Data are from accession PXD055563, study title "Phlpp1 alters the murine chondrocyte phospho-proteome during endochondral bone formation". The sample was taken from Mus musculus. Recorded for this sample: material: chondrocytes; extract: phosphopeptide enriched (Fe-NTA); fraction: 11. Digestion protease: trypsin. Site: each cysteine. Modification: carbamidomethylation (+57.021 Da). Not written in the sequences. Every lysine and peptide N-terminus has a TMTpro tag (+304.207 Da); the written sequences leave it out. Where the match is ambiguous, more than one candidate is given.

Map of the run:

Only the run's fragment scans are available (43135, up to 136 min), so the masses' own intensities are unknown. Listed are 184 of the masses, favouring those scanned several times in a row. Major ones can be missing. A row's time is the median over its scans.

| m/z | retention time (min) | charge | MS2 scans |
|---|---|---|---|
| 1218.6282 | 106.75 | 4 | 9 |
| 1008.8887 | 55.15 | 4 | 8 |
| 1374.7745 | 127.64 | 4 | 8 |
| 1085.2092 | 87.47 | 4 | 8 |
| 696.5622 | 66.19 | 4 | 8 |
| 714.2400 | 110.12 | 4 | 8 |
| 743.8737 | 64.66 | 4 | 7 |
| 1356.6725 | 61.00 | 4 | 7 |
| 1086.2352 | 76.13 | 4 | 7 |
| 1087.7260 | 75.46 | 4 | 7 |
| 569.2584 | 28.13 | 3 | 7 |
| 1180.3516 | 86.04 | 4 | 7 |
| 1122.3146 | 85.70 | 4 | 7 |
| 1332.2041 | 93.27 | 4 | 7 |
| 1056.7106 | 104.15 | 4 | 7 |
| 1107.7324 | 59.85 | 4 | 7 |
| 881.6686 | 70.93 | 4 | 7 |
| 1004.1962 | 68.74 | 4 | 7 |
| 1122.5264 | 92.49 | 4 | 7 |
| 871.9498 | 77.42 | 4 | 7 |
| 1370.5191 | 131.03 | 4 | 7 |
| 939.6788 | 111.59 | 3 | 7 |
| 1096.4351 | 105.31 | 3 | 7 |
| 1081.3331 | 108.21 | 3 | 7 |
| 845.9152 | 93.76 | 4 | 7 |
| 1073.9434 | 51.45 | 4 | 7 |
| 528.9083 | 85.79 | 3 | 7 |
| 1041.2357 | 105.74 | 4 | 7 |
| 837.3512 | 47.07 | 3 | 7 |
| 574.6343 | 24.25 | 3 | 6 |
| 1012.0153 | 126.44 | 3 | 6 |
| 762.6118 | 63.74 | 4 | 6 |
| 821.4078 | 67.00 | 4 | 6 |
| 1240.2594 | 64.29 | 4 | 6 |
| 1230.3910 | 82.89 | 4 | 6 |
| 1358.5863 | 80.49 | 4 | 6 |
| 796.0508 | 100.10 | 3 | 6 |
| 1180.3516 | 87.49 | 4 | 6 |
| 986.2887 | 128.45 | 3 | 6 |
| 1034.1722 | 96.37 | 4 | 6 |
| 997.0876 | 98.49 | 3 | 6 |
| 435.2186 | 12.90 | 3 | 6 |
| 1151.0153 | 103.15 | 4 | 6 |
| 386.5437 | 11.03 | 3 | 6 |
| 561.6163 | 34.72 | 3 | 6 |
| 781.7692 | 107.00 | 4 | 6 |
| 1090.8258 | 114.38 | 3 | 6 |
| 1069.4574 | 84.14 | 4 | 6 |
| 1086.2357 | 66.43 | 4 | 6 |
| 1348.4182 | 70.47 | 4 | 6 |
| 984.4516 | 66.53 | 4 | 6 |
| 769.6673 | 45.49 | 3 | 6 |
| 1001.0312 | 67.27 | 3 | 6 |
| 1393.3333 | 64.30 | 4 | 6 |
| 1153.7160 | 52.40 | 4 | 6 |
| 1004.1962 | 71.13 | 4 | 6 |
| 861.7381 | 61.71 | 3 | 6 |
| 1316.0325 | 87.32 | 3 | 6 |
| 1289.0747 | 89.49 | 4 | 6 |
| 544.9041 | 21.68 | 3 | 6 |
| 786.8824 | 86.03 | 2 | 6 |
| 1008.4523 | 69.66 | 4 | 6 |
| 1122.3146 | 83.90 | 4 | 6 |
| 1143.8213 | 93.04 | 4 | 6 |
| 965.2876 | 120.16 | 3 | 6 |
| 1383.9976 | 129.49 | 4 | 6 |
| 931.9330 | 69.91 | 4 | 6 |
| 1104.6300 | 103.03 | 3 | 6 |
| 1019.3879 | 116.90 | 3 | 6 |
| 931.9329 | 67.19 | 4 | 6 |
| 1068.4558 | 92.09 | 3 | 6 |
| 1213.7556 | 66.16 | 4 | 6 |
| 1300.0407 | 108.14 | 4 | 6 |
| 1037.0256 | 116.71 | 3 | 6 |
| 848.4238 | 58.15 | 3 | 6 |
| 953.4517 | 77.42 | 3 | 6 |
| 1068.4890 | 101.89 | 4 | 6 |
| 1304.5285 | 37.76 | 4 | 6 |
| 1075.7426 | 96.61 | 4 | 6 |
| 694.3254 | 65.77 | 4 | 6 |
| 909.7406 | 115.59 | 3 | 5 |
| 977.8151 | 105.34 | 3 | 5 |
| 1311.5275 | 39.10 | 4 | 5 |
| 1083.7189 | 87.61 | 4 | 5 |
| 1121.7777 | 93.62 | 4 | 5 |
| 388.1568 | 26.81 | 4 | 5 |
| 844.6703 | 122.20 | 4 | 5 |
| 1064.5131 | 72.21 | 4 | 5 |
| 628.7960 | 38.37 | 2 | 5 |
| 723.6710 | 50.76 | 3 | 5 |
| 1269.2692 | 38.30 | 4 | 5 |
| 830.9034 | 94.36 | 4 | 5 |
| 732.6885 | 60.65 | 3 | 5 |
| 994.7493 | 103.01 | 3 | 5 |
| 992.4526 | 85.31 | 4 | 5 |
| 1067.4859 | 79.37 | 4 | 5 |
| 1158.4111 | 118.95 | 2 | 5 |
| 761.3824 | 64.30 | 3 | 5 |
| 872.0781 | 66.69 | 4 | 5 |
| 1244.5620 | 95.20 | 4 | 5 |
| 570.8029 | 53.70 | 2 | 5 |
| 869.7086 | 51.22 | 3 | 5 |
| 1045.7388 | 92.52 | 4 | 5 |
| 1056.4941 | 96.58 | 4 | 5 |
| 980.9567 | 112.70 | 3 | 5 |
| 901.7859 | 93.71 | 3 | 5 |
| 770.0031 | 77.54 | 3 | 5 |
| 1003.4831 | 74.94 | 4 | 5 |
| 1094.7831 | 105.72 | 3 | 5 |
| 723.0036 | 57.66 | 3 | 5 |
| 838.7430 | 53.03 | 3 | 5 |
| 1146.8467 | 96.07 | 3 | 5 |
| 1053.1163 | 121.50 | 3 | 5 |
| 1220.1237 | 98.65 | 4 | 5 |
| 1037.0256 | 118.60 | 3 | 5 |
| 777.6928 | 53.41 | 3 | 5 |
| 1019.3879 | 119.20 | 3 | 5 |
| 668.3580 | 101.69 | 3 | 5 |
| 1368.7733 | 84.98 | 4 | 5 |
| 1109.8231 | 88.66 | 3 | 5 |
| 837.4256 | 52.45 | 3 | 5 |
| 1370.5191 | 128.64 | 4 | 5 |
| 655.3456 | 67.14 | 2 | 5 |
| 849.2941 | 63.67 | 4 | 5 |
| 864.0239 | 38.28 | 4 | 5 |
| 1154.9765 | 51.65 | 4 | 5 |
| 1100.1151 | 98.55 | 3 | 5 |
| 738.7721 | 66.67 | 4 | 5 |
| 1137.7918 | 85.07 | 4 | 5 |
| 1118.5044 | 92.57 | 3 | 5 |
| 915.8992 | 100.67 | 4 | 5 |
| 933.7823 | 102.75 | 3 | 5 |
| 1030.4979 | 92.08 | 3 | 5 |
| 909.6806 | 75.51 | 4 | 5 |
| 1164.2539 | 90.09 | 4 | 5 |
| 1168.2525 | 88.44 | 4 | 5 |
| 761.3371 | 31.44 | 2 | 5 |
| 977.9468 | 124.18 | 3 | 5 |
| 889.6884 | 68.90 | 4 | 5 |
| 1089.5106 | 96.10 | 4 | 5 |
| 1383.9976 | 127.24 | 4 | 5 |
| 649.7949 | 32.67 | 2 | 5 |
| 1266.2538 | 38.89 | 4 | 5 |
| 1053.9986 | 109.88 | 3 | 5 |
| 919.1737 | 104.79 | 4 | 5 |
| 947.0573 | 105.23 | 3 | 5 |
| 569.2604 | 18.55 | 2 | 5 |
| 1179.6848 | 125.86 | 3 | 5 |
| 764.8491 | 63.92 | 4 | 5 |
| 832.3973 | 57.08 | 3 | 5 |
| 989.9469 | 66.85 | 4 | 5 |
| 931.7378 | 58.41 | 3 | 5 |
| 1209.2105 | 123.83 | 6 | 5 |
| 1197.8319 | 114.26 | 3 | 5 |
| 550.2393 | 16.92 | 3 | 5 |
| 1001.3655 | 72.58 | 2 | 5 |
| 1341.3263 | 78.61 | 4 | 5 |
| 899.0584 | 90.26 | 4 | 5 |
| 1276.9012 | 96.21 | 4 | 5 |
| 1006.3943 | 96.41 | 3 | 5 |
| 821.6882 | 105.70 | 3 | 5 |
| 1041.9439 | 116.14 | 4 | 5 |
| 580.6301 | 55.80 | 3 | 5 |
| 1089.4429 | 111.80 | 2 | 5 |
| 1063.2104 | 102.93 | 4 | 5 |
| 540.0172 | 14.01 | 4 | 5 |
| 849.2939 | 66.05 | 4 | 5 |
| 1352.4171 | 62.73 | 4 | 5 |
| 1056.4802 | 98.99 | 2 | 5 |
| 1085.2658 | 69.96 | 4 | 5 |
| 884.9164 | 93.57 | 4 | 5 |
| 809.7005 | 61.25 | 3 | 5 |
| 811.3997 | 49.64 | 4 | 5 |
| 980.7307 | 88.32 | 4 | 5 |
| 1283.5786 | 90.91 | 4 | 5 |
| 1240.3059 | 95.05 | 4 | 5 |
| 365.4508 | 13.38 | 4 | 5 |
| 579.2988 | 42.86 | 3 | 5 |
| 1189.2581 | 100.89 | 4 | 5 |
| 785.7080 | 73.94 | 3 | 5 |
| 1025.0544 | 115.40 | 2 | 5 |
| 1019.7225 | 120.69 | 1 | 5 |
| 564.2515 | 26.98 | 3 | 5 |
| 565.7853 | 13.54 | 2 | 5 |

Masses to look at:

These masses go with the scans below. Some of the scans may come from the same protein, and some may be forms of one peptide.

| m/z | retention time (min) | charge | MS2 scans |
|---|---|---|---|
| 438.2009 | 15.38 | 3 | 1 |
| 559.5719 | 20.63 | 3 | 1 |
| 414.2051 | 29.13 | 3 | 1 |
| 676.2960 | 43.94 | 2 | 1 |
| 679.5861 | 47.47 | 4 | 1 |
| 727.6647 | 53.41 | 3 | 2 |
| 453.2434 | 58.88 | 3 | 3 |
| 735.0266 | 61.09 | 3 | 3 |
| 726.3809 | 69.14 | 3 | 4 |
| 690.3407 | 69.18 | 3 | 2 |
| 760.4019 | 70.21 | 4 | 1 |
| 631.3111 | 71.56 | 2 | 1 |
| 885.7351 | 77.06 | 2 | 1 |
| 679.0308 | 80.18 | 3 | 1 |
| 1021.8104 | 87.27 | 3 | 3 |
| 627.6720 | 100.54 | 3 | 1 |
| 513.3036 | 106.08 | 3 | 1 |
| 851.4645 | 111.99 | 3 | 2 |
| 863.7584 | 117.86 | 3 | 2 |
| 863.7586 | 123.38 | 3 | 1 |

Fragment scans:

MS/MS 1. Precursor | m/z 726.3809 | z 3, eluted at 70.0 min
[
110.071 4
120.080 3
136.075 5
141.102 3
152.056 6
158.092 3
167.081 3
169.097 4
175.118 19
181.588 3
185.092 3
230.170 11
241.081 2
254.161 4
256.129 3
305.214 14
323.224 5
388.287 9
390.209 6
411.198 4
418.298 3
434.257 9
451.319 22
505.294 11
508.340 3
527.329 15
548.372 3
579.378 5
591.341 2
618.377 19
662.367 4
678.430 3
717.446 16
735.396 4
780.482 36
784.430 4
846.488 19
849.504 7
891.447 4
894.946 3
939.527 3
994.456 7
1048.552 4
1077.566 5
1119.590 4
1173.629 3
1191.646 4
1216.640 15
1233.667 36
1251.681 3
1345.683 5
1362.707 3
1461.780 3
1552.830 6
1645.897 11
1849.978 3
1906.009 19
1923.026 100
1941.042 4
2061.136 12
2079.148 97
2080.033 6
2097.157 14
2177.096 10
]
Proposed peptides: {"EALVEPASES(+79.97)PRPALAR": "98%"}
Source protein: Na(+)/H(+) exchange regulatory cofactor NHE-RF1 (Nherf1, P70441)
Annotated peaks:
158.092 → y1-NH3
175.118 → y1
256.129 → internal PAS
305.214 → whole tag
434.257 → b1
505.294 → b2
527.329 → y5
618.377 → b3
717.446 → b4
780.482 → y7
846.488 → b5
849.504 → y8-H3PO4
1233.667 → y12-H3PO4
1362.707 → y13-H3PO4
1461.780 → y14-H3PO4
1552.830 → b12-H3PO4
1645.897 → y16-H3PO4

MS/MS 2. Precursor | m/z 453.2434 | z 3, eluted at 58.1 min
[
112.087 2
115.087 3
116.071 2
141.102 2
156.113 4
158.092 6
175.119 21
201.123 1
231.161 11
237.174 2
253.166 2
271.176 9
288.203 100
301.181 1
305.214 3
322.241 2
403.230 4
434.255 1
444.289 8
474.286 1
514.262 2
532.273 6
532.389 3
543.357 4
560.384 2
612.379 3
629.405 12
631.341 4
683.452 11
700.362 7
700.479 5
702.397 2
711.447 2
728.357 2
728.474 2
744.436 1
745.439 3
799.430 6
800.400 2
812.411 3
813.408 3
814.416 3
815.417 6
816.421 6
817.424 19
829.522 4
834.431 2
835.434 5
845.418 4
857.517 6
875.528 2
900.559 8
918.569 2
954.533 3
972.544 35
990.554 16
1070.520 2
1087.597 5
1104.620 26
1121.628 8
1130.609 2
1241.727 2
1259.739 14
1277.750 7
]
Proposed peptides: {"RVS(+79.97)VEDLR": "99%"}
Source protein: RNA-binding protein 12B-A (Rbm12b1, Q80YR9) (or a close relative)
Annotated peaks:
112.087 → imm(R-NH3)
158.092 → y1-NH3
175.119 → y1
231.161 → b1++
271.176 → y2-NH3
288.203 → y2
305.214 → whole tag
403.230 → y3
514.262 → y4-H2O
532.273 → y4
532.389 → a2
543.357 → b2-NH3
560.384 → b2
629.405 → b3-H3PO4
631.341 → y5
700.362 → y6-H3PO4
728.474 → b4-H3PO4
799.430 → y7-H3PO4
857.517 → b5-H3PO4
972.544 → b6-H3PO4
1070.520 → b6

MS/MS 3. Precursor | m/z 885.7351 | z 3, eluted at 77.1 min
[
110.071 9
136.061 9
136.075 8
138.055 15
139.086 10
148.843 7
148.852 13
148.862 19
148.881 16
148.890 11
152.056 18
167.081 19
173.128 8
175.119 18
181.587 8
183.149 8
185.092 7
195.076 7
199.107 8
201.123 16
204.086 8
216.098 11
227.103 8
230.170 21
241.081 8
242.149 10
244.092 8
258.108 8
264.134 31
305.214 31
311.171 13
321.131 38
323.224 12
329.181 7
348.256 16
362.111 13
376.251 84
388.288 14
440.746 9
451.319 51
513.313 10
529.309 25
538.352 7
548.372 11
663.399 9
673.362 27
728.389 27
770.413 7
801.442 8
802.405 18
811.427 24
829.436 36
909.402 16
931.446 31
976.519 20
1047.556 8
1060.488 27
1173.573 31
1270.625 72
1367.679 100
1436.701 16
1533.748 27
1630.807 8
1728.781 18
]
Proposed peptides: {"APS(+79.97)GETPPS(+79.97)PPLEEEGSPGLSR": "90%", "APSGET(+79.97)PPS(+79.97)PPLEEEGSPGLSR": "10%"}
Source protein: Zinc finger protein 219 (Znf219, Q6IQX8)
Annotated peaks for the leading candidate:
167.081 → internal SP-H2O
173.128 → internal LS-CO
175.119 → y1
185.092 → internal SP
199.107 → internal TP
201.123 → internal LS
305.214 → whole tag
348.256 → a1
362.111 → internal PPS(+79.97)
376.251 → b1
529.309 → y5
673.362 → y7
728.389 → b5-H3PO4
802.405 → y8
829.436 → b6-H3PO4
909.402 → b6-H2O
931.446 → y9
1060.488 → y10
1173.573 → y11
1270.625 → y12
1367.679 → y13
1436.701 → y14-H3PO4
1533.748 → y15-H3PO4
1630.807 → y16-H3PO4
1728.781 → y16

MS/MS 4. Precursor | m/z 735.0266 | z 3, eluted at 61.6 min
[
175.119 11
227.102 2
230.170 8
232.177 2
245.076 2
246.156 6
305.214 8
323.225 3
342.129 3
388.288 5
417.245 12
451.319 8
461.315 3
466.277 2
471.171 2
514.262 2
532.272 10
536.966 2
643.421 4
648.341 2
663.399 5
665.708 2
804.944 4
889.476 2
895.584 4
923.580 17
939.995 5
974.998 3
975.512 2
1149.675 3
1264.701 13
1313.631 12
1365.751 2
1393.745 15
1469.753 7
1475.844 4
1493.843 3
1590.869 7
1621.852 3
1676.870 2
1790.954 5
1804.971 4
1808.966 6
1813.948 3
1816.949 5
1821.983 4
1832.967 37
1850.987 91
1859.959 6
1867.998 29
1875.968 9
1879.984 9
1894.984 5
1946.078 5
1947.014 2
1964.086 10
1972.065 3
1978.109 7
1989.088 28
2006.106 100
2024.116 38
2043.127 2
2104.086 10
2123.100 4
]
Proposed peptides: {"RLS(+79.97)S(+79.97)SEKDDLER": "70%", "RLS(+79.97)SS(+79.97)EKDDLER": "10%", "RLSS(+79.97)S(+79.97)EKDDLER": "10%"}
Source protein: ZZ-type zinc finger-containing protein 3 (Zzz3, Q6KAQ7)
Annotated peaks for the leading candidate:
175.119 → y1
305.214 → whole tag
417.245 → y3
461.315 → b1
514.262 → y4-H2O
532.272 → y4
643.421 → b3-H3PO4
648.341 → y8++

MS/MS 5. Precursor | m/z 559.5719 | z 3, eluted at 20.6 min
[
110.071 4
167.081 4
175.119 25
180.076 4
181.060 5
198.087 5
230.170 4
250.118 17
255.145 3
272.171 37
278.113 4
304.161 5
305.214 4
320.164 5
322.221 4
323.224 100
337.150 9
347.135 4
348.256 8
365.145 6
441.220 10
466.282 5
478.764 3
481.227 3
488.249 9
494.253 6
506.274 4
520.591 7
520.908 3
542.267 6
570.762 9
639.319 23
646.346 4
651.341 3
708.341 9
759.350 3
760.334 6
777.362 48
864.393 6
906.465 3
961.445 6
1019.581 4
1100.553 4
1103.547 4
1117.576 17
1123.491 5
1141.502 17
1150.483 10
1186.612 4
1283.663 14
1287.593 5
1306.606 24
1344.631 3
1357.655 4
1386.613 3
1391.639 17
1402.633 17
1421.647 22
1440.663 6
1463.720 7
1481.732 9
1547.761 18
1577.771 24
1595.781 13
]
Proposed peptides: {"QS(+79.97)PSSS(+79.97)PTHER": "65%", "QSPSS(+79.97)S(+79.97)PTHER": "15%", "QS(+79.97)PSS(+79.97)SPTHER": "5%"}
Source protein: Choline-phosphate cytidylyltransferase A (Pcyt1a, P49586)
Annotated peaks for the leading candidate:
110.071 → imm(H)
175.119 → y1
304.161 → y2
305.214 → whole tag
320.164 → y5++
441.220 → y3
542.267 → y4
639.319 → y5
708.341 → y6-H3PO4

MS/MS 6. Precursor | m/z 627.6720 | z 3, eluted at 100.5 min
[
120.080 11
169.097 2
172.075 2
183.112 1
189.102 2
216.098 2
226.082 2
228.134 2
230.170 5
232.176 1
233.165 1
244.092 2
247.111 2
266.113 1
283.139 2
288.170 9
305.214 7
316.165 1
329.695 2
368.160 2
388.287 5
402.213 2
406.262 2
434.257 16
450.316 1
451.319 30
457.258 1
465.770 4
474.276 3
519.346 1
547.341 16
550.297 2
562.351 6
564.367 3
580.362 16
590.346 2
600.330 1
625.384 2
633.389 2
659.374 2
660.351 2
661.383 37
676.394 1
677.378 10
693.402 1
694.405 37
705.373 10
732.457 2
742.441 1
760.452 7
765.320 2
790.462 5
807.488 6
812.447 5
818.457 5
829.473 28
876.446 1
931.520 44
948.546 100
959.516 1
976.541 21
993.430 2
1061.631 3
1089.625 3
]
Proposed peptides: {"ELNVS(+79.97)FINEK": "99%"}
Source protein: Choline-phosphate cytidylyltransferase A (Pcyt1a, P49586) (or a close relative)
Annotated peaks:
120.080 → imm(F)
216.098 → internal NE-CO
226.082 → internal NE-H2O
228.134 → internal LN
244.092 → internal NE
305.214 → whole tag
406.262 → a1
434.257 → b1
451.319 → y1
519.346 → a2
547.341 → b2
562.351 → y2-H2O
580.362 → y2
633.389 → a3
661.383 → b3
676.394 → y3-H2O
677.378 → y3-NH3
694.405 → y3
732.457 → a4
742.441 → b4-H2O
760.452 → b4
790.462 → y4-NH3
807.488 → y4
829.473 → b5-H3PO4
976.541 → b6-H3PO4
1089.625 → b7-H3PO4

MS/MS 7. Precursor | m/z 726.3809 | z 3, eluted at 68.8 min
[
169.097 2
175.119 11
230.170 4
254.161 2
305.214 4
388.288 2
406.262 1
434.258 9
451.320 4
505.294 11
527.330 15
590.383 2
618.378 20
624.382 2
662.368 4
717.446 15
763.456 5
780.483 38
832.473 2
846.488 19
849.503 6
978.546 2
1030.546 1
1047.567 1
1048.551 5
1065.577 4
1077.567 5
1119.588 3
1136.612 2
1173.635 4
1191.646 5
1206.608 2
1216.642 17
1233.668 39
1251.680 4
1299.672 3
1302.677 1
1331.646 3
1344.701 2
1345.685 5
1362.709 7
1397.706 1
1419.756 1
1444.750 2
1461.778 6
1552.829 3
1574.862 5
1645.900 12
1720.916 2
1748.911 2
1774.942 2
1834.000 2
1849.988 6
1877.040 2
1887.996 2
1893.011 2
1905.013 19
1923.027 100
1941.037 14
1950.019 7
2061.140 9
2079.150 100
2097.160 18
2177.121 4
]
Same precursor as scan 1. Shared peaks include scan 1's b1, b2, b3, b4, b5, y1, y5 and y7.
Proposed peptides: {"EALVEPASES(+79.97)PRPALAR": "98%"}
Source protein: Na(+)/H(+) exchange regulatory cofactor NHE-RF1 (Nherf1, P70441)
Annotated peaks:
169.097 → internal PA
175.119 → y1
254.161 → internal PR
305.214 → whole tag
406.262 → a1
434.258 → b1
505.294 → b2
527.330 → y5
590.383 → a3
618.378 → b3
717.446 → b4
763.456 → y7-NH3
780.483 → y7
846.488 → b5
849.503 → y8-H3PO4
978.546 → y9-H3PO4
1065.577 → y10-H3PO4
1136.612 → y11-H3PO4
1233.668 → y12-H3PO4
1299.672 → b10-H3PO4
1331.646 → y12
1362.709 → y13-H3PO4
1461.778 → y14-H3PO4
1552.829 → b12-H3PO4
1574.862 → y15-H3PO4
1645.900 → y16-H3PO4
1720.916 → b14-H3PO4
1834.000 → b15-H3PO4
2177.121 → precursor

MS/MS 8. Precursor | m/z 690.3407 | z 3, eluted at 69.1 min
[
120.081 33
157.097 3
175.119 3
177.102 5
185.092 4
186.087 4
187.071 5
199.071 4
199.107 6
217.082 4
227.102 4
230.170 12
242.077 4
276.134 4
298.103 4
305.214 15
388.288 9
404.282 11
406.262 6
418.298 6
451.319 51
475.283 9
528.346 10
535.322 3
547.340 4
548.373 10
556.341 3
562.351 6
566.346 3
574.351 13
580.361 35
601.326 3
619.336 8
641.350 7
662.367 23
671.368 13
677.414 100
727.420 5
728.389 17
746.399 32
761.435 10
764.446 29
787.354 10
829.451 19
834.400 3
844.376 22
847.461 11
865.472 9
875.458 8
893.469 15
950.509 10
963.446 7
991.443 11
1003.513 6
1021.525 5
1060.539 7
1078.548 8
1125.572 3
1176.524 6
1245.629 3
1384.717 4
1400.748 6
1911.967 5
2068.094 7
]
Proposed peptides: {"TS(+79.97)VDGFQGESPEK": "98%"}
Source protein: Chromodomain Y-like protein (Cdyl, Q9WTK2)
Annotated peaks:
120.081 → imm(F)
157.097 → internal SP-CO
185.092 → internal SP
186.087 → internal QG
187.071 → internal GE
199.071 → internal ES-H2O
199.107 → internal PE-CO
217.082 → internal ES
227.102 → internal PE
276.134 → internal FQ
305.214 → whole tag
406.262 → b1
451.319 → y1
475.283 → b2-H3PO4
562.351 → y2-H2O
574.351 → b3-H3PO4
580.361 → y2
677.414 → y3
746.399 → b5-H3PO4
764.446 → y4
787.354 → b4
844.376 → b5
893.469 → b6-H3PO4
950.509 → y6
963.446 → a6
991.443 → b6
1021.525 → b7-H3PO4
1176.524 → b8

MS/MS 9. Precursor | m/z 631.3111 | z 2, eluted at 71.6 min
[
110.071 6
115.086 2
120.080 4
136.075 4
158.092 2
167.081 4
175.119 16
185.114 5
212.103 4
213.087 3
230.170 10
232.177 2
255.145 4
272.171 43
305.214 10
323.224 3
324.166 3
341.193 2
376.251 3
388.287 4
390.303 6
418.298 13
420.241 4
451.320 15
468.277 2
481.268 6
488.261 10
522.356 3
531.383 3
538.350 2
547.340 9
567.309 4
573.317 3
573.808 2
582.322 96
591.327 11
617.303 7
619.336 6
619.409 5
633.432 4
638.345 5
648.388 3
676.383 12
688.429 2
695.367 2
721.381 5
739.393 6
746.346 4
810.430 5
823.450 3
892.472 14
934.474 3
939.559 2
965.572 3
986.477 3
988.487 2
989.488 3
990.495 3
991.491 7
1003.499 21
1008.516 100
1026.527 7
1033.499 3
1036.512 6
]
Proposed peptides: {"IEEFS(+79.97)PR": "90%", "LEEFS(+79.97)PR": "10%"}
Source protein: Transcription factor 20 (Tcf20, Q9EPQ8) (or a close relative)
Annotated peaks for the leading candidate:
120.080 → imm(F)
158.092 → y1-NH3
175.119 → y1
255.145 → y2-NH3
272.171 → y2
305.214 → whole tag
341.193 → y3-H3PO4
390.303 → a1
418.298 → b1
488.261 → y4-H3PO4
547.340 → b2
582.322 → precursor-H3PO4++
617.303 → y5-H3PO4
648.388 → a3
676.383 → b3
746.346 → y6-H3PO4
823.450 → b4
892.472 → b5-H3PO4

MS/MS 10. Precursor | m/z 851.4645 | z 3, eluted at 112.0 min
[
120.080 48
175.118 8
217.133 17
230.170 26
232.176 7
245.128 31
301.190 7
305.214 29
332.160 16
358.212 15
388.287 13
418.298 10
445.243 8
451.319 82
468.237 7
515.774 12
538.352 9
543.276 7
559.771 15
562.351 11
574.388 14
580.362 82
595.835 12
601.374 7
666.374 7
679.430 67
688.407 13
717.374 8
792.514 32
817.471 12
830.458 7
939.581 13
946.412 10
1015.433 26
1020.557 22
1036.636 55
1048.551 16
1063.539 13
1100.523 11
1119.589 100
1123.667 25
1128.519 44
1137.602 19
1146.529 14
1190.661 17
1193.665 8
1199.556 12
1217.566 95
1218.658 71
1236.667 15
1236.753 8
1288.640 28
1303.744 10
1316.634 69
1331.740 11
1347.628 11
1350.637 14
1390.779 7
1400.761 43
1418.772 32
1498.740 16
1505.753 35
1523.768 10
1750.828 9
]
Proposed peptides: {"RAS(+79.97)SCSLAVISPFLVEK": "95%"}
Source protein: Receptor-interacting serine/threonine-protein kinase 2 (Ripk2, P58801)
Annotated peaks:
120.080 → imm(F)
217.133 → internal PF-CO
245.128 → internal PF
301.190 → b3-H3PO4++
305.214 → whole tag
332.160 → internal SPF
358.212 → internal PFL
445.243 → internal ISPF
451.319 → y1
468.237 → b6-H3PO4++
562.351 → y2-H2O
580.362 → y2
601.374 → b3-H3PO4
666.374 → b10-H3PO4++
679.430 → y3
688.407 → b4-H3PO4
792.514 → y4
939.581 → y5
946.412 → b5
1015.433 → b6-H2O
1036.636 → y6
1048.551 → b7-H3PO4
1119.589 → b8-H3PO4
1123.667 → y7
1128.519 → b7-H2O
1146.529 → b7
1199.556 → b8-H2O
1217.566 → b8
1218.658 → b9-H3PO4
1236.753 → y8
1288.640 → a9
1316.634 → b9
1331.740 → b10-H3PO4
1418.772 → b11-H3PO4
1498.740 → b11-H2O

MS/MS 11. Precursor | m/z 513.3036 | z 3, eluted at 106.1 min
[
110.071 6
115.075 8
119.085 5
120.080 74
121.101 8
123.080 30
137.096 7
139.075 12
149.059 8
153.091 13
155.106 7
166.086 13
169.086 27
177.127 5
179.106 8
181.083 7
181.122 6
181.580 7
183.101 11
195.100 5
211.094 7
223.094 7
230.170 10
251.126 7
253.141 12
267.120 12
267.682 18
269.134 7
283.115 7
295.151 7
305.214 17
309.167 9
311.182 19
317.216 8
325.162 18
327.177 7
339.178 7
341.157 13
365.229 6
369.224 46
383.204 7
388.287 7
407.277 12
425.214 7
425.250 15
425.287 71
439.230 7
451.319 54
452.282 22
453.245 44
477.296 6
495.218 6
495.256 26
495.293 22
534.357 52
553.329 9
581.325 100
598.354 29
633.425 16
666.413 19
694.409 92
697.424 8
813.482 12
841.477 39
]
Proposed peptides: {"FELFVM(+15.99)K": "99%"}
Source protein: Lysine--tRNA ligase (Kars1, Q99MN1)
Annotated peaks:
120.080 → imm(F)
305.214 → whole tag
451.319 → y1
452.282 → b1
534.357 → y2-CH4SO
553.329 → a2
581.325 → b2
598.354 → y2
633.425 → y3-CH4SO
666.413 → a3
694.409 → b3
697.424 → y3
813.482 → a4
841.477 → b4

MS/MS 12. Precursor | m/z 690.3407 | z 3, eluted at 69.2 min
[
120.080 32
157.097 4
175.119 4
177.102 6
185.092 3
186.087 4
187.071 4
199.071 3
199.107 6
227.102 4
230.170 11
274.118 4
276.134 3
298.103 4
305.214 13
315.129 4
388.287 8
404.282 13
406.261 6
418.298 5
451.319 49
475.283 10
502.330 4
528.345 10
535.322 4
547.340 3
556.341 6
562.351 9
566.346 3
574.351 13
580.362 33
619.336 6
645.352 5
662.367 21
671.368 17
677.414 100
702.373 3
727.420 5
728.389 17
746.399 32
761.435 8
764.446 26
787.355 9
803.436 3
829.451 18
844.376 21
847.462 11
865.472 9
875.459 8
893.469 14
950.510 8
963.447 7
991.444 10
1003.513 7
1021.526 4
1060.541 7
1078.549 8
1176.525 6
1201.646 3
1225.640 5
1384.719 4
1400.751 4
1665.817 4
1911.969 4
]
The same precursor as scan 8 and at about the same time. Shared peaks include that scan's b5, b6, b8, y1, y2, y3, y4 and y6.
Proposed peptides: {"TS(+79.97)VDGFQGESPEK": "98%"}
Source protein: Chromodomain Y-like protein (Cdyl, Q9WTK2)
Annotated peaks:
120.080 → imm(F)
157.097 → internal SP-CO
185.092 → internal SP
186.087 → internal QG
187.071 → internal GE
199.107 → internal PE-CO
227.102 → internal PE
276.134 → internal FQ
305.214 → whole tag
315.129 → internal QGE
406.261 → b1
451.319 → y1
475.283 → b2-H3PO4
562.351 → y2-H2O
574.351 → b3-H3PO4
580.362 → y2
677.414 → y3
746.399 → b5-H3PO4
764.446 → y4
787.355 → b4
844.376 → b5
893.469 → b6-H3PO4
950.510 → y6
963.447 → a6
991.444 → b6
1021.526 → b7-H3PO4
1176.525 → b8
1225.640 → y8

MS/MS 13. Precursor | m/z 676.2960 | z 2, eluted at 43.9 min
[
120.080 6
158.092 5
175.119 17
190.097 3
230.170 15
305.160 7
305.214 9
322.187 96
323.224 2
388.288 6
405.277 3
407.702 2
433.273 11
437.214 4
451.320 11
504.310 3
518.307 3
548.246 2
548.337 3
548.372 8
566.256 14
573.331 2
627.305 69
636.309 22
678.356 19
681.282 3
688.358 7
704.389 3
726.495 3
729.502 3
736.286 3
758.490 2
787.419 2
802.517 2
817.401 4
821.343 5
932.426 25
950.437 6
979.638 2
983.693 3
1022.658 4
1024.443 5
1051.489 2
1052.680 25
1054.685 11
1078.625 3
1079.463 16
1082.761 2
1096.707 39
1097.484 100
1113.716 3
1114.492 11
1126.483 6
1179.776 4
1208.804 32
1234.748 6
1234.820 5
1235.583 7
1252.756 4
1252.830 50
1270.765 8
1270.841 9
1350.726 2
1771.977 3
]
Proposed peptides: {"QAS(+79.97)DEDFR": "99%"}
Source protein: RNA-binding protein 12B-A (Rbm12b1, Q80YR9) (or a close relative)
Annotated peaks:
120.080 → imm(F)
158.092 → y1-NH3
175.119 → y1
305.160 → y2-NH3
305.214 → whole tag
322.187 → y2
405.277 → a1
433.273 → b1
437.214 → y3
504.310 → b2
548.246 → y4-H2O
566.256 → y4
573.331 → b3-H3PO4
627.305 → precursor-H3PO4++
681.282 → y5
688.358 → b4-H3PO4
817.401 → b5-H3PO4
821.343 → y7-H3PO4
932.426 → b6-H3PO4

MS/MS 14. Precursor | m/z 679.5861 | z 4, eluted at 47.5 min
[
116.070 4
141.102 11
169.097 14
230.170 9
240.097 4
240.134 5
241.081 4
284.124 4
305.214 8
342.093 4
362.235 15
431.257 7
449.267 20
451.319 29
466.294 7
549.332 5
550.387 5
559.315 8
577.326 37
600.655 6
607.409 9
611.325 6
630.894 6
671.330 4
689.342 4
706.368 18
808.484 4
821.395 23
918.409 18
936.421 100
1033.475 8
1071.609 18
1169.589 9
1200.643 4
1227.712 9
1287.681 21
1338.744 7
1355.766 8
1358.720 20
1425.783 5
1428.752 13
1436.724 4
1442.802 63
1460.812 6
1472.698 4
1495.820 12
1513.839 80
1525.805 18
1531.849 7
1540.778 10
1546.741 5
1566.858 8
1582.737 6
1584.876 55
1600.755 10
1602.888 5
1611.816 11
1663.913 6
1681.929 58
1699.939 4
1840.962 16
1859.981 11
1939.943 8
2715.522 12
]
Proposed peptides: {"GSQEDDPAASQRPPS(+79.97)NSGVK": "90%", "GSQEDDPAASQRPPSNS(+79.97)GVK": "10%"}
Source protein: Transcription factor 20 (Tcf20, Q9EPQ8)
Annotated peaks for the leading candidate:
141.102 → internal PA-CO
169.097 → internal PA
240.134 → internal PAA
284.124 → internal DPA
305.214 → whole tag
362.235 → b1
431.257 → b2-H2O
449.267 → b2
451.319 → y1
549.332 → a3
550.387 → y2
559.315 → b3-H2O
577.326 → b3
607.409 → y3
611.325 → internal PAASQR
689.342 → b4-NH3
706.368 → b4
808.484 → y5
821.395 → b5
918.409 → b6-H2O
936.421 → b6
1033.475 → b7
1071.609 → y8-H3PO4
1169.589 → y8
1227.712 → y9-H3PO4
1355.766 → y10-H3PO4
1436.724 → y10-NH3
1442.802 → y11-H3PO4
1513.839 → y12-H3PO4
1540.778 → y11
1546.741 → b12
1584.876 → y13-H3PO4
1611.816 → y12
1681.929 → y14-H3PO4

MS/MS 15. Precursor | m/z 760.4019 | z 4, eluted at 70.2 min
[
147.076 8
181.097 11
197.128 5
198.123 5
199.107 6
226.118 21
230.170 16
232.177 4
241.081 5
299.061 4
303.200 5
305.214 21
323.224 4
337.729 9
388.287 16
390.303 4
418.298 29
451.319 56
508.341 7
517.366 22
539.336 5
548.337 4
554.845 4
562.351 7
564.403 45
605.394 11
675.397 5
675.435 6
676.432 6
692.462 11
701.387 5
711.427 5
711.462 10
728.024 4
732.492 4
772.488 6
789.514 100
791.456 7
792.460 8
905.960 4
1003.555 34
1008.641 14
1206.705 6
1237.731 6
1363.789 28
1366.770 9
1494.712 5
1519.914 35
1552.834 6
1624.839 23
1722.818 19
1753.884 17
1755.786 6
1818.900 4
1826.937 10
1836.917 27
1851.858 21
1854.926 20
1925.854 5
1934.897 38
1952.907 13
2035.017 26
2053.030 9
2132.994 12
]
Proposed peptides: {"KRDS(+79.97)ESESDETPTVPQLK": "85%", "KRDSESES(+79.97)DETPTVPQLK": "5%", "KRDSES(+79.97)ESDETPTVPQLK": "5%"}
Source protein: H/ACA ribonucleoprotein complex subunit DKC1 (Dkc1, Q9ESX5)
Annotated peaks for the leading candidate:
181.097 → internal TP-H2O
197.128 → internal VP
198.123 → internal PQ-CO
199.107 → internal TP
226.118 → internal PQ
305.214 → whole tag
451.319 → y1
539.336 → b4-H3PO4++
564.403 → y2
675.435 → y3-NH3
692.462 → y3
772.488 → y4-NH3
789.514 → y4
1008.641 → b3
1206.705 → b5-H3PO4
1624.839 → b9-H3PO4
1722.818 → b9
1753.884 → b10-H3PO4
1851.858 → b10
1854.926 → b11-H3PO4
1934.897 → b11-H2O
1952.907 → b11
2053.030 → b13-H3PO4
2132.994 → b13-H2O

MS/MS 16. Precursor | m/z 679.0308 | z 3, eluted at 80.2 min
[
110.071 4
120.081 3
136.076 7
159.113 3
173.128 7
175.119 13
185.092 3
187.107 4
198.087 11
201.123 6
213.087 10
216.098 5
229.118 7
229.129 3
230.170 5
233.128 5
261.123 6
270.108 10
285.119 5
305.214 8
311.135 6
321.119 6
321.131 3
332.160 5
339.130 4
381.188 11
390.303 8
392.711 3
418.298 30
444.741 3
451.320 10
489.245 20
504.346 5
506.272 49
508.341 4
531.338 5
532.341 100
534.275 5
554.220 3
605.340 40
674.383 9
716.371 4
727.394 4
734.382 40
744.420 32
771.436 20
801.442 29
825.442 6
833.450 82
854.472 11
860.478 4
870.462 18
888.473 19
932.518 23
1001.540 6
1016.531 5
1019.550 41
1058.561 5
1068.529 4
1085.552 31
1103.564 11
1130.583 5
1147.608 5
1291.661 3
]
Proposed peptides: {"INPDGSQSVVEVPYAR": "99%"}
Source protein: Protein canopy homolog 2 (Cnpy2, Q9QXT0)
Annotated peaks:
136.076 → imm(Y)
159.113 → internal SV-CO
175.119 → y1
185.092 → internal PD-CO
187.107 → internal SV
198.087 → internal SQ-H2O
201.123 → internal VE-CO
213.087 → internal PD
216.098 → internal SQ
229.118 → internal VE
229.129 → y2-NH3
233.128 → internal PY-CO
261.123 → internal PY
270.108 → internal PDG
305.214 → whole tag
332.160 → internal PYA
390.303 → a1
418.298 → b1
489.245 → y4-NH3
504.346 → a2
506.272 → y4
532.341 → b2
605.340 → y5
716.371 → y6-H2O
727.394 → b4-NH3
734.382 → y6
744.420 → b4
801.442 → b5
833.450 → y7
860.478 → a6
870.462 → b6-H2O
888.473 → b6
932.518 → y8
1001.540 → y9-H2O
1016.531 → b7
1019.550 → y9
1085.552 → b8-H2O
1103.564 → b8
1130.583 → y10-NH3
1147.608 → y10
1291.661 → y12

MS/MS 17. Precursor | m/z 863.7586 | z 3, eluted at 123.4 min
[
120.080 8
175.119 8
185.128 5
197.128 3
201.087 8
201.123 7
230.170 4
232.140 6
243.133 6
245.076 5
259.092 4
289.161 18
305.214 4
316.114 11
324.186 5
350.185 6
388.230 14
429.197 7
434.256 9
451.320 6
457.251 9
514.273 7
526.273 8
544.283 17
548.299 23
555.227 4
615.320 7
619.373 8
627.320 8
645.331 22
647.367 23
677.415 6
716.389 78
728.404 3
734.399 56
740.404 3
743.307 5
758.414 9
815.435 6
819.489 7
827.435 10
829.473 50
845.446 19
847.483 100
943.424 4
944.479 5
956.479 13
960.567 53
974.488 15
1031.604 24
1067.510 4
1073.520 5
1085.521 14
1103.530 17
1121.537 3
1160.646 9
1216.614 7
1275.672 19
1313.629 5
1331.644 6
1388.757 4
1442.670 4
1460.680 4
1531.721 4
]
Proposed peptides: {"ENVSLLAEDLEESLTSS(+79.97)VGGR": "99%"}
Source protein: Nuclear pore complex protein Nup133 (Nup133, Q8R0G9)
Annotated peaks:
175.119 → y1
185.128 → internal LA
201.087 → internal AE
201.123 → internal SL
232.140 → y2
243.133 → internal LE
245.076 → internal ED
259.092 → internal EE
289.161 → y3
305.214 → whole tag
316.114 → internal AED
388.230 → y4
429.197 → internal LAED
434.256 → b1
457.251 → y5-H3PO4
544.283 → y6-H3PO4
548.299 → b2
555.227 → y5
619.373 → a3
645.331 → y7-H3PO4
647.367 → b3
716.389 → b4-H2O
734.399 → b4
743.307 → y7
758.414 → y8-H3PO4
819.489 → a5
829.473 → b5-H2O
845.446 → y9-H3PO4
847.483 → b5
943.424 → y9
960.567 → b6
974.488 → y10-H3PO4
1031.604 → b7
1103.530 → y11-H3PO4
1160.646 → b8
1216.614 → y12-H3PO4
1275.672 → b9
1331.644 → y13-H3PO4
1388.757 → b10
1460.680 → y14-H3PO4
1531.721 → y15-H3PO4

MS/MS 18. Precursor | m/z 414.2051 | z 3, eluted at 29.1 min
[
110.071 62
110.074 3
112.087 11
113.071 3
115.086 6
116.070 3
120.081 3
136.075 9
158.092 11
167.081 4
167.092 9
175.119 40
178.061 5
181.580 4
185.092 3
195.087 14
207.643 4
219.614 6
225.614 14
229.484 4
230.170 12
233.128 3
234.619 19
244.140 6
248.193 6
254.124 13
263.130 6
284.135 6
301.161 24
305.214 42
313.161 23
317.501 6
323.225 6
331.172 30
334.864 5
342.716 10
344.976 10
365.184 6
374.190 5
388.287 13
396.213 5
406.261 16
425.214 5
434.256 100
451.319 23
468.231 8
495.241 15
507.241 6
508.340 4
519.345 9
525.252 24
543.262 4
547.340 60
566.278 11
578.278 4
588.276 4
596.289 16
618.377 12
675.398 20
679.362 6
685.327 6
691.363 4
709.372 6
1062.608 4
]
Proposed peptides: {"ELAGHSS(+79.97)R": "90%"}
Source protein: C2 domain-containing protein 3 (C2cd3, Q52KB6)
Annotated peaks:
110.071 → imm(H)
112.087 → imm(R-NH3)
158.092 → y1-NH3
167.092 → internal GH-CO
175.119 → y1
195.087 → internal GH
234.619 → y4-H3PO4++
244.140 → y2-H3PO4
263.130 → y5-H3PO4++
305.214 → whole tag
331.172 → y3-H3PO4
406.261 → a1
434.256 → b1
468.231 → y4-H3PO4
519.345 → a2
525.252 → y5-H3PO4
547.340 → b2
596.289 → y6-H3PO4
618.377 → b3
675.398 → b4
709.372 → y7-H3PO4

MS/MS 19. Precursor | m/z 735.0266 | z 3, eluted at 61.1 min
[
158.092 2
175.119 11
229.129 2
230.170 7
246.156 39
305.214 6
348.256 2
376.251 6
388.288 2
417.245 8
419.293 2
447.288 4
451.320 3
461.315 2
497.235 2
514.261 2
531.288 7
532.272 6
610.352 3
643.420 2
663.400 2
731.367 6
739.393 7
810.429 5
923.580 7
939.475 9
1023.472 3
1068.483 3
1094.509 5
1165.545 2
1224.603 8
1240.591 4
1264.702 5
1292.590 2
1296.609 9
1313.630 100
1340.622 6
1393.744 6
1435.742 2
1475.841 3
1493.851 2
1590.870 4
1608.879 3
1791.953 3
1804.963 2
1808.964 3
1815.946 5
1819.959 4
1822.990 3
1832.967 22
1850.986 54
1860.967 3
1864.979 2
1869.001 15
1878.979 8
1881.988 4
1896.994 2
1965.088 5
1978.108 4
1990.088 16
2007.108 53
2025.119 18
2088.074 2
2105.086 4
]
Proposed peptides: {"RLS(+79.97)S(+79.97)SEKDDLER": "55%", "RLS(+79.97)SS(+79.97)EKDDLER": "20%", "RLSS(+79.97)S(+79.97)EKDDLER": "15%"}
Source protein: ZZ-type zinc finger-containing protein 3 (Zzz3, Q6KAQ7)
Annotated peaks for the leading candidate:
158.092 → y1-NH3
175.119 → y1
305.214 → whole tag
417.245 → y3
461.315 → b1
514.261 → y4-H2O
532.272 → y4
643.420 → b3-H3PO4
810.429 → b4-H3PO4
Looks chimeric with: AAYEAELGDAR (2+, m/z 735.38): y2 246.156, b2 447.288, y5 531.288, b3 610.352, y7 731.367, b4 739.393, b6 939.475, y9 1023.472, y10 1094.509, b9 1224.603

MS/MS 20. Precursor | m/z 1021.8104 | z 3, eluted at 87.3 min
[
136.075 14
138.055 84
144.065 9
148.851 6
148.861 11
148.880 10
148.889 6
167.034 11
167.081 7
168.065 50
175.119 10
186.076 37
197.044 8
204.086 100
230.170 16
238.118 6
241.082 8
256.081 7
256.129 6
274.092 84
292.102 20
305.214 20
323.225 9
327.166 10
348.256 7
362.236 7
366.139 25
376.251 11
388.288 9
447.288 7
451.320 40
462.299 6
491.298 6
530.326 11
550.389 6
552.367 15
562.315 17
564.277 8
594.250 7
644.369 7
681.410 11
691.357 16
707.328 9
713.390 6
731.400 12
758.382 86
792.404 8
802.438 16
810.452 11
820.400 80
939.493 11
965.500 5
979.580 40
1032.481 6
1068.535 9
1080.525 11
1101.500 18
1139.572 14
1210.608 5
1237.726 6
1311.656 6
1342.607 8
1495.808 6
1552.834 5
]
Proposed peptides: {"AADEEPDS(+79.97)PSGALQTAAEEEETK": "95%"}
Source protein: Probable ATP-dependent RNA helicase DDX47 (Ddx47, Q9CWX9)
Annotated peaks:
305.214 → whole tag
348.256 → a1
376.251 → b1
447.288 → b2
451.320 → y1
552.367 → y2
562.315 → b3
681.410 → y3
691.357 → b4
792.404 → a5
810.452 → y4
820.400 → b5
939.493 → y5
1032.481 → b7
1068.535 → y6
1101.500 → b8-H3PO4
1139.572 → y7
1210.608 → y8
1311.656 → y9
1342.607 → b11-H3PO4

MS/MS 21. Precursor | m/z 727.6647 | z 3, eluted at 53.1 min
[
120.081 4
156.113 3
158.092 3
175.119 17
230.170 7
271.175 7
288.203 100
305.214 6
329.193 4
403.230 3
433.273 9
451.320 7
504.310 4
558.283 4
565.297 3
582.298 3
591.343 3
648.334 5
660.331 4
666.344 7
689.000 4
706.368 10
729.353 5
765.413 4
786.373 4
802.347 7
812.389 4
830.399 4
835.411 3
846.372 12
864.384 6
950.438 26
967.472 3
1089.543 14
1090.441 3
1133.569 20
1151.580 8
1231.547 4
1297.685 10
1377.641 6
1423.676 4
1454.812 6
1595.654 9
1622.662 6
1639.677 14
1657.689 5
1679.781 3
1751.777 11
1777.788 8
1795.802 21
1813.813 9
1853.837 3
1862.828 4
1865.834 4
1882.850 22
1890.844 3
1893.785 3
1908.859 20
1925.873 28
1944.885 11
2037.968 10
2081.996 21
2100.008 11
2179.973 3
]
Against scan 13, this peptide measures about 829.39 Da heavier. Recurring here: scan 13's b1, b2 and y1.
Proposed peptides: {"QASDEDFRTS(+79.97)QEDLR": "90%", "QASDEDFRT(+79.97)SQEDLR": "10%"}
Source protein: RNA-binding protein 12B-A (Rbm12b1, Q80YR9)
Annotated peaks for the leading candidate:
120.081 → imm(F)
158.092 → y1-NH3
175.119 → y1
271.175 → y2-NH3
288.203 → y2
305.214 → whole tag
403.230 → y3
433.273 → b1
504.310 → b2
591.343 → b3
660.331 → y5
706.368 → b4
729.353 → y6-H3PO4
830.399 → y7-H3PO4
835.411 → b5
950.438 → b6
1133.569 → y9-H3PO4
1231.547 → y9
1377.641 → y11-H3PO4
1423.676 → b10-H3PO4
1795.802 → b13-H3PO4
1893.785 → b13

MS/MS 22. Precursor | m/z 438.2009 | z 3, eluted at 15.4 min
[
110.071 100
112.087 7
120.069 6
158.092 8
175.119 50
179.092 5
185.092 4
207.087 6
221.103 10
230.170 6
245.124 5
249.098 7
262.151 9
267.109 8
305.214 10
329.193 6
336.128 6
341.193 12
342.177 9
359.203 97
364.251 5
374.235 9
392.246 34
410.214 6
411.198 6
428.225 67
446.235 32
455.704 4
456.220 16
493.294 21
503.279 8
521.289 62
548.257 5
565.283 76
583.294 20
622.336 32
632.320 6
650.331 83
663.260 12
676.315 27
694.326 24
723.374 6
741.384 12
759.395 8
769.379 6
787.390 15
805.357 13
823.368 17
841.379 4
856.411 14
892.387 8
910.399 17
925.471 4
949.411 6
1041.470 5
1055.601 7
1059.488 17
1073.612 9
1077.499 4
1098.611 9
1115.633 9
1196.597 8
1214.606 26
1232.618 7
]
Proposed peptides: {"SEEHS(+79.97)PSR": "99%"}
Source protein: RNA-binding protein 12B-A (Rbm12b1, Q80YR9) (or a close relative)
Annotated peaks:
110.071 → imm(H)
112.087 → imm(R-NH3)
158.092 → y1-NH3
175.119 → y1
185.092 → internal PS
245.124 → y2-NH3
249.098 → internal EH-H2O
262.151 → y2
267.109 → internal EH
305.214 → whole tag
341.193 → y3-H2O
342.177 → y3-NH3
359.203 → y3
364.251 → a1
392.246 → b1
428.225 → y4-H3PO4
493.294 → a2
503.279 → b2-H2O
521.289 → b2
565.283 → y5-H3PO4
622.336 → a3
632.320 → b3-H2O
650.331 → b3
663.260 → y5
694.326 → y6-H3PO4
759.395 → a4
769.379 → b4-H2O
787.390 → b4
823.368 → y7-H3PO4
856.411 → b5-H3PO4

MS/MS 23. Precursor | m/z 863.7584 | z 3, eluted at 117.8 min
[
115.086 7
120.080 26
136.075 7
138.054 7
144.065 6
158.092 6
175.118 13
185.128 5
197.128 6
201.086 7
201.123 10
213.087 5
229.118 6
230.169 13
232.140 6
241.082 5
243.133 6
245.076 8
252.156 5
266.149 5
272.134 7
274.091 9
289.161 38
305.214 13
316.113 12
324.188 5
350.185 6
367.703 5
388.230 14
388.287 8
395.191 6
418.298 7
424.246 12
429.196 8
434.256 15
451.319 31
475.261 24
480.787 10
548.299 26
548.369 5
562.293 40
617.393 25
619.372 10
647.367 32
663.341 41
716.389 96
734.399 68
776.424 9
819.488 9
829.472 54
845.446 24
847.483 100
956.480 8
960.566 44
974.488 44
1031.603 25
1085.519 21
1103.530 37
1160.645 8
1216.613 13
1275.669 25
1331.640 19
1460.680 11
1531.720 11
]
Same precursor as scan 17, but 6 min earlier. A modification may sit on another residue here, which would move the fragments between the two sites. Recurring here: that scan's b6, b7, b8, b9, y1, y2, y3 and y4.
Proposed peptides: {"ENVSLLAEDLEES(+79.97)LTSSVGGR": "99%"}
Source protein: Nuclear pore complex protein Nup133 (Nup133, Q8R0G9)
Annotated peaks:
158.092 → y1-NH3
175.118 → y1
185.128 → internal LA
201.086 → internal AE
201.123 → internal SL
229.118 → internal DL
232.140 → y2
243.133 → internal LE
245.076 → internal ED
272.134 → y3-NH3
289.161 → y3
305.214 → whole tag
316.113 → internal AED
388.230 → y4
429.196 → internal LAED
434.256 → b1
475.261 → y5
548.299 → b2
562.293 → y6
619.372 → a3
647.367 → b3
663.341 → y7
716.389 → b4-H2O
734.399 → b4
776.424 → y8
819.488 → a5
829.472 → b5-H2O
845.446 → y9-H3PO4
847.483 → b5
960.566 → b6
974.488 → y10-H3PO4
1031.603 → b7
1103.530 → y11-H3PO4
1160.645 → b8
1216.613 → y12-H3PO4
1275.669 → b9
1331.640 → y13-H3PO4
1460.680 → y14-H3PO4
1531.720 → y15-H3PO4

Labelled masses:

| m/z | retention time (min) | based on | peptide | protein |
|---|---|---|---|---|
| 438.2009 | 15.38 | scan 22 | SEEHS(+79.97)PSR | Rbm12b1 (or a close relative) |
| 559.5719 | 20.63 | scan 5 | QS(+79.97)PSSS(+79.97)PTHER (site uncertain) | Pcyt1a |
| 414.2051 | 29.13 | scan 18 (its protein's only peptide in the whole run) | ELAGHSS(+79.97)R | C2cd3 (rests on one peptide) |
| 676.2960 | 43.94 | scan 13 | QAS(+79.97)DEDFR | Rbm12b1 (or a close relative) |
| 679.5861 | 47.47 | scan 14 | GSQEDDPAASQRPPS(+79.97)NSGVK (site uncertain) | Tcf20 |
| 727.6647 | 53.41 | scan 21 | QASDEDFRTS(+79.97)QEDLR (site uncertain) | Rbm12b1 |
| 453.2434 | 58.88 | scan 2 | RVS(+79.97)VEDLR | Rbm12b1 (or a close relative) |
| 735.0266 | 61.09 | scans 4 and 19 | RLS(+79.97)S(+79.97)SEKDDLER (site uncertain) | Zzz3 |
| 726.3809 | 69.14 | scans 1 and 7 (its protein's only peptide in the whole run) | EALVEPASES(+79.97)PRPALAR | Nherf1 (rests on one peptide) |
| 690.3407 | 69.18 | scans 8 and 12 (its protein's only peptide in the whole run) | TS(+79.97)VDGFQGESPEK | Cdyl (rests on one peptide) |
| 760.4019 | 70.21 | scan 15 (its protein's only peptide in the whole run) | KRDS(+79.97)ESESDETPTVPQLK (site uncertain) | Dkc1 (rests on one peptide) |
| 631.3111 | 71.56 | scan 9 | IEEFS(+79.97)PR | Tcf20 (or a close relative) |
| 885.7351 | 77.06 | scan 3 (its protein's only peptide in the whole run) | APS(+79.97)GETPPS(+79.97)PPLEEEGSPGLSR (site uncertain) | Znf219 (rests on one peptide) |
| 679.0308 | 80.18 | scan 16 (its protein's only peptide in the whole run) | INPDGSQSVVEVPYAR | Cnpy2 (rests on one peptide) |
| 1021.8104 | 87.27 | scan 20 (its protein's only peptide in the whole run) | AADEEPDS(+79.97)PSGALQTAAEEEETK | Ddx47 (rests on one peptide) |
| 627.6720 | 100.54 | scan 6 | ELNVS(+79.97)FINEK | Pcyt1a (or a close relative) |
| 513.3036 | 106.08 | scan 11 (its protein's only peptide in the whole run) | FELFVM(+15.99)K | Kars1 (rests on one peptide) |
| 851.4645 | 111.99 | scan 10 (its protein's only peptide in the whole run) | RAS(+79.97)SCSLAVISPFLVEK | Ripk2 (rests on one peptide) |
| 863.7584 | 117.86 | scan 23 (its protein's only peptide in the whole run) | ENVSLLAEDLEES(+79.97)LTSSVGGR | Nup133 (rests on one peptide) |
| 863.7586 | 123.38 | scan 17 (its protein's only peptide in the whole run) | ENVSLLAEDLEESLTSS(+79.97)VGGR | Nup133 (rests on one peptide) |

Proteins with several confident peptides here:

- Scans 2, 13, 21 and 22: 4 peptides of RNA-binding protein 12B-A (Rbm12b1, Q80YR9). These scans cover residues 250-257, 658-672 and 681-688 of its 836 residues. 3 of the peptides could also come from a close relative.
- Scans 5 and 6: 2 peptides of Choline-phosphate cytidylyltransferase A (Pcyt1a, P49586). These scans cover residues 229-238 and 318-328 of its 367 residues. 1 of the peptides could also come from a close relative.
- Scans 9 and 14: 2 peptides of Transcription factor 20 (Tcf20, Q9EPQ8). These scans cover residues 27-33 and 655-674 of its 1987 residues. 1 of the peptides could also come from a close relative.